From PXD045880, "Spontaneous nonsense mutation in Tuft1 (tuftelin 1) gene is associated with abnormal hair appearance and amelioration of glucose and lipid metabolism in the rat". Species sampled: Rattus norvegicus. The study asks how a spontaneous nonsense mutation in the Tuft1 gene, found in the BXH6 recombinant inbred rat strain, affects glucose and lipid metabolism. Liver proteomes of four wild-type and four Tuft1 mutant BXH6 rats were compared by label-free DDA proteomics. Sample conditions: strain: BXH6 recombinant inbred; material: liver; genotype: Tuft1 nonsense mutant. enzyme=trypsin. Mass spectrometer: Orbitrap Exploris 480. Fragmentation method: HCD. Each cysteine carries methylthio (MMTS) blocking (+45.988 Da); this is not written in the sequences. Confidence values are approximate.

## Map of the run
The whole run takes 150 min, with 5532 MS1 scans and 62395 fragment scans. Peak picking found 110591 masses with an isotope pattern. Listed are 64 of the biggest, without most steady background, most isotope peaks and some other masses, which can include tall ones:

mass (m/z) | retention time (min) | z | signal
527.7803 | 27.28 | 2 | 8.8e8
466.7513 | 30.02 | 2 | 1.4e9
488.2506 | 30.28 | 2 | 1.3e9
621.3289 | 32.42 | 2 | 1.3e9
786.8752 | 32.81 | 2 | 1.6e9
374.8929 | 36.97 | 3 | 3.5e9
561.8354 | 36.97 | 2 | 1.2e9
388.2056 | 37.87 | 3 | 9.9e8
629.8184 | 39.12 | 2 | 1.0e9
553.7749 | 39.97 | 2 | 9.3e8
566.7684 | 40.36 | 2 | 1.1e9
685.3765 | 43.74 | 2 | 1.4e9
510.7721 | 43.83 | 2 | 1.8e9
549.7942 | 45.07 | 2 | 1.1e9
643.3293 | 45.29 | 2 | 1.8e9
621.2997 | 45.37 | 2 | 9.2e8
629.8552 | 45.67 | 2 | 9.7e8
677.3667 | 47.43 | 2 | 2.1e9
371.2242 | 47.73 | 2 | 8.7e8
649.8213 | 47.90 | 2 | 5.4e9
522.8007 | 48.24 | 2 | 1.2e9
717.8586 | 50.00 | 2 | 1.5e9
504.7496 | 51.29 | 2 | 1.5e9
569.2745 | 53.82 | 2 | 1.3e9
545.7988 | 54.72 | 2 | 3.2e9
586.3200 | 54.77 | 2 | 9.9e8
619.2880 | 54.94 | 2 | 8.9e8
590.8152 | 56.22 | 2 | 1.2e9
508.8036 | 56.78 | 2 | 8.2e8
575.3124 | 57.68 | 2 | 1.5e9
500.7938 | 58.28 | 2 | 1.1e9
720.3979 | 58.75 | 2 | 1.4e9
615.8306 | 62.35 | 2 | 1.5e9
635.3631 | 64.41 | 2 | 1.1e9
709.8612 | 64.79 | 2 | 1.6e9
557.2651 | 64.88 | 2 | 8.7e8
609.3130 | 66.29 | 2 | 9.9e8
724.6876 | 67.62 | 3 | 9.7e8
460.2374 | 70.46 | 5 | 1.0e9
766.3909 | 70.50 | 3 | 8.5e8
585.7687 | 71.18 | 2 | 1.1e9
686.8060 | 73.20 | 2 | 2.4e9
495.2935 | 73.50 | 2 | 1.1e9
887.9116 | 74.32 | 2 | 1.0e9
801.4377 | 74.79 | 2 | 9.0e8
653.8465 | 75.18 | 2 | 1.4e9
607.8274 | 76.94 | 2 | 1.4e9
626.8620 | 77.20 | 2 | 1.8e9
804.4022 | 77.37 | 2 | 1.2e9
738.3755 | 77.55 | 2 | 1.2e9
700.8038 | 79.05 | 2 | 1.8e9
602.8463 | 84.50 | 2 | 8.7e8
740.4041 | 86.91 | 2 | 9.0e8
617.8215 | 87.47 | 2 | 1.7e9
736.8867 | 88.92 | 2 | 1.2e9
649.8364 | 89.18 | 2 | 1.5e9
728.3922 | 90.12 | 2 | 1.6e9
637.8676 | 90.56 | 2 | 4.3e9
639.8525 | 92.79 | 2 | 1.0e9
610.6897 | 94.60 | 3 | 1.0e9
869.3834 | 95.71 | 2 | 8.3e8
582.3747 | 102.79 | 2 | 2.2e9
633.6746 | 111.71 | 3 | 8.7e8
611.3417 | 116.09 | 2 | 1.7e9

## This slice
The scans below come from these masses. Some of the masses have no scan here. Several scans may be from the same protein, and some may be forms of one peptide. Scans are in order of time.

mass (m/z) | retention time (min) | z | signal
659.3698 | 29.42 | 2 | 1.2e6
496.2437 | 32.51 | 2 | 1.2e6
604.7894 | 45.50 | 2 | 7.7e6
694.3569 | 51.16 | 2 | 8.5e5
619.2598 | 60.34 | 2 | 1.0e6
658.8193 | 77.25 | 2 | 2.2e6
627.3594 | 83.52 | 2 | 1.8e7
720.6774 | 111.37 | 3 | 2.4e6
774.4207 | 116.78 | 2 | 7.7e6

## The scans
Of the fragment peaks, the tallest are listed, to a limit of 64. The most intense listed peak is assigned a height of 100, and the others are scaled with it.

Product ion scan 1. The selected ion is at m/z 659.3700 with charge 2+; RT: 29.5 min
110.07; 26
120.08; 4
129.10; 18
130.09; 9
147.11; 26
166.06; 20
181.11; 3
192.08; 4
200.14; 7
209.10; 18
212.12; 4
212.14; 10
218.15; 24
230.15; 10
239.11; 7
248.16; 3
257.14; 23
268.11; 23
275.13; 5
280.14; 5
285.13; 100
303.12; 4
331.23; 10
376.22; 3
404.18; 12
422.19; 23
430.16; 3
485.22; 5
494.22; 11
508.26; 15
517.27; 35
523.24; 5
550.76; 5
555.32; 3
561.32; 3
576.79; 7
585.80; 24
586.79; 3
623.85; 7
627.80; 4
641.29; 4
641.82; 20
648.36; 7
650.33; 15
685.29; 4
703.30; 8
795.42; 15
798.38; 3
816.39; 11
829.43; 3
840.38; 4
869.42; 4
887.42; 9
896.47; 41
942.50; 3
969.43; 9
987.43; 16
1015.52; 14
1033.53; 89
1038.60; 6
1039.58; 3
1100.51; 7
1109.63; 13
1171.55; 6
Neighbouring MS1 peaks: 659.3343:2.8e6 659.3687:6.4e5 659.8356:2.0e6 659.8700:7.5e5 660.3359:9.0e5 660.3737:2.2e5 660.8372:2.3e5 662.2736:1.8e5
Peaks accounted for:
y1: 147.11
y2: 248.16
y4: 376.22
y10: 1038.60
y11: 1109.63
y11++: 555.32
y12++: 623.85
b2: 209.10
b3: 280.14
b8: 829.43
b9: 942.50
y1-H2O: 129.10
y1-NH3: 130.09
y2-H2O: 230.15
a2: 181.11
Imm-H: 110.07
Candidate sequences:
#1 AHAGEHLLLGATK - 0.99

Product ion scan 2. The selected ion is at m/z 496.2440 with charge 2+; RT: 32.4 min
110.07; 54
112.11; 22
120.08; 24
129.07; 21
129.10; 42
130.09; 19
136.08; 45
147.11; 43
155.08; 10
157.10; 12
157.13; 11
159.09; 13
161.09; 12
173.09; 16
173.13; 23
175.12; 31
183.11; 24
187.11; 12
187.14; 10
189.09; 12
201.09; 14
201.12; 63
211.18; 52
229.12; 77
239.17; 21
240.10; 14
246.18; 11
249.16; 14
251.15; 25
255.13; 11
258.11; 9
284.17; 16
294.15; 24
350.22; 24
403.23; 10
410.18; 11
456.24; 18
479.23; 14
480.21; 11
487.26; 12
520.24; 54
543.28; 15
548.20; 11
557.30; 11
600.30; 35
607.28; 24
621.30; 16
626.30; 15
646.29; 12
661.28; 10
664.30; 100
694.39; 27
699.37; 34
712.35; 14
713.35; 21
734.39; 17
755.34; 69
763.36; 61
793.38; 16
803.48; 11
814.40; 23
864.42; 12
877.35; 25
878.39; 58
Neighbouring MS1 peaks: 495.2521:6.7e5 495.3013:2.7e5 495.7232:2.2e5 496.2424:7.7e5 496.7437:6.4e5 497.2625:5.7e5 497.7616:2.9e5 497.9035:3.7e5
Peaks accounted for:
y1: 147.11
y2: 294.15
y4: 520.24
y5: 607.28
y6: 664.30
y7: 763.36
y8: 878.39
b2: 229.12
y1-H2O: 129.10
y1-NH3: 130.09
y4-CH4SO: 456.24
y5-CH4SO: 543.28
y6-CH4SO: 600.30
y7-CH4SO: 699.37
y8-CH4SO: 814.40
a2: 201.12
Candidate sequences:
#1 LDVGSPEM(+15.99)K - 0.99

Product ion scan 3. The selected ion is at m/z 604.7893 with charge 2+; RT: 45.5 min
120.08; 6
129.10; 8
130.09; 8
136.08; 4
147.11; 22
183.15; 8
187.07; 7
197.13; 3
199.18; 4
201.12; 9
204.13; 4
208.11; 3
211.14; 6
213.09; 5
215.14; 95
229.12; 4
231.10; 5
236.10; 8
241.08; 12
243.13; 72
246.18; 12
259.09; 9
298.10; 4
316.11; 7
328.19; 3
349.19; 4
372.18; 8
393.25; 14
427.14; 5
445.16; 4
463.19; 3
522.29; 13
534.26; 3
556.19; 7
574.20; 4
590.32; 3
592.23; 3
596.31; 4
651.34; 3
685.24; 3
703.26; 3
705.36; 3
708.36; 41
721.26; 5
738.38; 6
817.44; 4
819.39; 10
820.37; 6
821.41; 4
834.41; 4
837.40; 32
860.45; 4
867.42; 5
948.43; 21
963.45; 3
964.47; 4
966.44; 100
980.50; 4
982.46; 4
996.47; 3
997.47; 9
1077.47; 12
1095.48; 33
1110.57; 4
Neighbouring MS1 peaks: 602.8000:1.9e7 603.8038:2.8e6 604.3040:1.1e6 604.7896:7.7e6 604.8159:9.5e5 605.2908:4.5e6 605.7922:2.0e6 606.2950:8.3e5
Peaks accounted for:
y1: 147.11
y2: 246.18
y3: 393.25
y4: 522.29
y5: 651.34
y6: 708.36
y7: 837.40
y8: 966.44
y9: 1095.48
b2: 243.13
b3: 372.18
y1-H2O: 129.10
y1-NH3: 130.09
y7-H2O: 819.39
y7-NH3: 820.37
y8-H2O: 948.43
y9-H2O: 1077.47
a2: 215.14
internal EG: 187.07
internal EE-CO: 231.10
internal EE-H2O: 241.08
internal EE: 259.09
internal EEG-H2O: 298.10
internal EEG: 316.11
Imm-F: 120.08
Candidate sequences:
#1 LEEEGEEFVK - 0.99

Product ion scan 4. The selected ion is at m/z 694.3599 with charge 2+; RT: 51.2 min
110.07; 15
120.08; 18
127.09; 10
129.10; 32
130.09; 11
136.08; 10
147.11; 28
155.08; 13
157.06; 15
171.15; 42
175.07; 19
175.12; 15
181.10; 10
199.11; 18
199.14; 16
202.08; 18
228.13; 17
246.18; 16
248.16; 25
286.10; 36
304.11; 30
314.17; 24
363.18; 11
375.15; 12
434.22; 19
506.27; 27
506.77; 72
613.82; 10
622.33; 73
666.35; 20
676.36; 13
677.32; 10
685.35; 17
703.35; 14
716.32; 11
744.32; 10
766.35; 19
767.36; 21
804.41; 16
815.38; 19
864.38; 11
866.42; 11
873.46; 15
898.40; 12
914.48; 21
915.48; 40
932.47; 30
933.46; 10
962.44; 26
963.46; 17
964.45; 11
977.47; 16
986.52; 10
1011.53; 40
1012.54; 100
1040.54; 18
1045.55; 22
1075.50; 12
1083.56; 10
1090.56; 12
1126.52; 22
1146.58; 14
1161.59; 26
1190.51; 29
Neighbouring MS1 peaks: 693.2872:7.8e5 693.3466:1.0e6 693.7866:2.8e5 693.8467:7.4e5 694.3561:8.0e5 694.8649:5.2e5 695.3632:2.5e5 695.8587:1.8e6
Peaks accounted for:
y1: 147.11
y2: 248.16
y3: 363.18
y4: 434.22
y6: 676.36
y7: 804.41
y8: 932.47
y9: 1045.55
y11++: 622.33
y1-H2O: 129.10
y1-NH3: 130.09
y11-NH3++: 613.82
parent-H2O++: 685.35
internal ELA: 314.17
Candidate sequences:
#1 GSPTLQQELADTK - 0.99

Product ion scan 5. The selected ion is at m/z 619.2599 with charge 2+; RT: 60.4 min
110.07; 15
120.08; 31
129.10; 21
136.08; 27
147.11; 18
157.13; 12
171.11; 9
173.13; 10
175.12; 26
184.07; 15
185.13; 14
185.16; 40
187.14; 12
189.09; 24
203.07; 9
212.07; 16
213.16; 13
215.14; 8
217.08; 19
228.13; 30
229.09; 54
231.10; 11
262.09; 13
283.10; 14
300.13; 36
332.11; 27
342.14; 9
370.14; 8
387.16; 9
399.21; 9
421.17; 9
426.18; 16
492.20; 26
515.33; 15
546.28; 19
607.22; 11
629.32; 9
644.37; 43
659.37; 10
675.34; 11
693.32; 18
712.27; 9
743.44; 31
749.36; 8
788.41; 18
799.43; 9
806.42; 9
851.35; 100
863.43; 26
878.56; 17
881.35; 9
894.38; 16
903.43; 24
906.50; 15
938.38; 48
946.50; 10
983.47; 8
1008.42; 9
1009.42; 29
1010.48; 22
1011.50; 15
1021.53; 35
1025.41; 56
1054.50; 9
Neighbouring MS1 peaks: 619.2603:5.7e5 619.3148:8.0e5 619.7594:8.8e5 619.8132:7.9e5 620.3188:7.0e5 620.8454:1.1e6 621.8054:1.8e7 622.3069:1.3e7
Peaks accounted for:
y1: 175.12
y3: 421.17
y4: 492.20
y5: 607.22
y7: 851.35
y7++: 426.18
y8: 938.38
y9: 1009.42
b2: 229.09
b3: 300.13
b4: 387.16
b2-NH3: 212.07
b3-NH3: 283.10
b4-NH3: 370.14
Imm-F: 120.08
Candidate sequences:
#1 NNASPFDAPCR - 0.99

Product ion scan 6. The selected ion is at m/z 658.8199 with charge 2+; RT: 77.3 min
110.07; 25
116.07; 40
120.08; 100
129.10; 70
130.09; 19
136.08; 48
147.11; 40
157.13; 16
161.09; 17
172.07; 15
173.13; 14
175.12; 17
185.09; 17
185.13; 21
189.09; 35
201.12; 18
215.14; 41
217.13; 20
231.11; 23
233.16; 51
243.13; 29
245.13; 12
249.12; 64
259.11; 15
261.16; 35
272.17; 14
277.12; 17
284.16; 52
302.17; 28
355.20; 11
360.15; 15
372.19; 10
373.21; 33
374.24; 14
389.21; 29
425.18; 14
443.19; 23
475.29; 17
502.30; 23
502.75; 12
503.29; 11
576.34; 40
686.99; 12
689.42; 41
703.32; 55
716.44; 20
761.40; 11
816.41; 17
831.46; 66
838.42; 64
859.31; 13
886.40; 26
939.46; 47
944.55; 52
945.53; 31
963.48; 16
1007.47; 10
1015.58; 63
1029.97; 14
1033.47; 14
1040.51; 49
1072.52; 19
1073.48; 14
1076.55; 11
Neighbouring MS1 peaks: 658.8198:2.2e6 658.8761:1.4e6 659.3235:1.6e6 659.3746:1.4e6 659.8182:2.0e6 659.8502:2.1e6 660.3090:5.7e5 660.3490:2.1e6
Peaks accounted for:
y1: 147.11
y4: 374.24
y5: 475.29
y6: 576.34
y7: 689.42
y8: 838.42
y9: 939.46
y10: 1040.51
b2: 277.12
y1-H2O: 129.10
y1-NH3: 130.09
b2-H2O: 259.11
b3-H2O: 360.15
a2: 249.12
Imm-F: 120.08
Candidate sequences:
#1 EFTTCLTTAGVK - 0.99
Apparently also in the isolation window: TSIAIDTIINQK, 2+, precursor 658.88. Ions: b2 189.09, b3 302.17, b4 373.21, y3 389.21, y4 502.30, y7 831.46, y8 944.55, y9 1015.58

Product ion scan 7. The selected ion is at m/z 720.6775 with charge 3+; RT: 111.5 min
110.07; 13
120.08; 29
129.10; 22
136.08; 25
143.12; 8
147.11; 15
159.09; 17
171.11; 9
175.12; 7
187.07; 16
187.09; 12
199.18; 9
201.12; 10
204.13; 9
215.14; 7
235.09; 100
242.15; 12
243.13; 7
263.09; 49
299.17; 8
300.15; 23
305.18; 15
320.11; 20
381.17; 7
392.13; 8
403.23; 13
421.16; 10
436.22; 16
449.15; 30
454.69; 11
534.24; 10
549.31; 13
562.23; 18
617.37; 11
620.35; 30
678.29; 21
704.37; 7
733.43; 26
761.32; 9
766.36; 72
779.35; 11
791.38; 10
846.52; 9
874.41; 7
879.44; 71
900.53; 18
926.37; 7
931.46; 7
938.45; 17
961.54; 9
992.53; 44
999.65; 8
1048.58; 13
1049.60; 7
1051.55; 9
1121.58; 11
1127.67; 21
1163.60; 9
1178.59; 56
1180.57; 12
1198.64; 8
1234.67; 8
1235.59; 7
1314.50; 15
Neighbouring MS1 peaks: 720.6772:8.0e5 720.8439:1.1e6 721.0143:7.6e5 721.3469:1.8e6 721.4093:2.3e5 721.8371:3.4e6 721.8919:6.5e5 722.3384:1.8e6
Peaks accounted for:
y1: 147.11
y2: 204.13
y3: 305.18
y4: 436.22
y5: 549.31
y6: 620.35
y7: 733.43
y8: 846.52
y9: 961.54
y10: 1048.58
y11: 1163.60
b6: 678.29
b7: 779.35
b8: 926.37
b12: 1314.50
y1-H2O: 129.10
b7-H2O: 761.32
b7-H2O++: 381.17
b8-H2O++: 454.69
Candidate sequences:
#1 KADCTITM(+15.99)ADSDLLALMTGK - 0.99
Apparently also in the isolation window: CLGELICTLNAAK, 2+, precursor 720.84. Ions: b2 263.09, b3 320.11, y4 403.23, b4 449.15, b5 562.23, y7 766.36, y8 879.44, y9 992.53, y11 1178.59

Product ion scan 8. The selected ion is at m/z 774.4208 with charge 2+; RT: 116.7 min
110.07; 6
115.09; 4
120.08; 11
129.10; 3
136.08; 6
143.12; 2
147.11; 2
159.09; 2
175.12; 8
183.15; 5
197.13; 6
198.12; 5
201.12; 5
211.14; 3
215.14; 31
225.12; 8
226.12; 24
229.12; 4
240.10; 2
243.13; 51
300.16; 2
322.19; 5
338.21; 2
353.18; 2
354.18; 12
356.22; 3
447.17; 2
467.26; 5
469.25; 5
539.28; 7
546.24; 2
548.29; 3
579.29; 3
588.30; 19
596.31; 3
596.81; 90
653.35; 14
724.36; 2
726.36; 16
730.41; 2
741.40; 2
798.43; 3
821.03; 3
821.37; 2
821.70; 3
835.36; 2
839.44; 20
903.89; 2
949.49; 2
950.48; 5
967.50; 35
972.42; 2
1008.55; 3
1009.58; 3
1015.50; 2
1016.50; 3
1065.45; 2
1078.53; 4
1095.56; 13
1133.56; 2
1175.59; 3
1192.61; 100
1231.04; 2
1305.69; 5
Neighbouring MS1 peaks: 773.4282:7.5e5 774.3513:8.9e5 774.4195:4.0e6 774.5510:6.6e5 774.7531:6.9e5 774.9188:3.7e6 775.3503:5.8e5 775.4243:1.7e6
Peaks accounted for:
y1: 175.12
y2: 322.19
y3: 469.25
y5: 726.36
y6: 839.44
y7: 967.50
y8: 1095.56
y8++: 548.29
y9: 1192.61
y9++: 596.81
y10: 1305.69
y10++: 653.35
b2: 243.13
b3: 356.22
y7-H2O: 949.49
y7-NH3: 950.48
y8-NH3: 1078.53
y8-H2O++: 539.28
y9-NH3: 1175.59
y9-NH3++: 588.30
b2-H2O: 225.12
b3-H2O: 338.21
a2: 215.14
internal LP-CO: 183.15
internal PQ-CO: 198.12
internal LP: 211.14
internal PQ: 226.12
internal PQQ: 354.18
internal LPQQ: 467.26
internal PQQLE: 596.31
internal PQQLEQ: 724.36
Imm-F: 120.08
Candidate sequences:
#1 ELLPQQLEQFFR - 0.99

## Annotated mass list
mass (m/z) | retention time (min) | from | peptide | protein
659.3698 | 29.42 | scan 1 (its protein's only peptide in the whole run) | AHAGEHLLLGATK | Hnf4a (rests on one peptide)
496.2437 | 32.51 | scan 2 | LDVGSPEM(+15.99)K | Bcap31
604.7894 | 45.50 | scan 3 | LEEEGEEFVK | Scp2
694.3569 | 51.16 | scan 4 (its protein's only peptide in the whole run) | GSPTLQQELADTK | Bltp3a (rests on one peptide)
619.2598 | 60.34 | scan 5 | NNASPFDAPCR | Tm9sf1
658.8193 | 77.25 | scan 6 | EFTTCLTTAGVK | Fam114a2
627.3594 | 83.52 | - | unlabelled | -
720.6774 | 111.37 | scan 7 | KADCTITM(+15.99)ADSDLLALMTGK | Scp2
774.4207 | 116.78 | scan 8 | ELLPQQLEQFFR | Ca14

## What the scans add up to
- Scans 3 and 7: 2 peptides of Sterol carrier protein 2 (Scp2, P11915). These scans cover residues 444-453 and 492-511 of its 547 residues.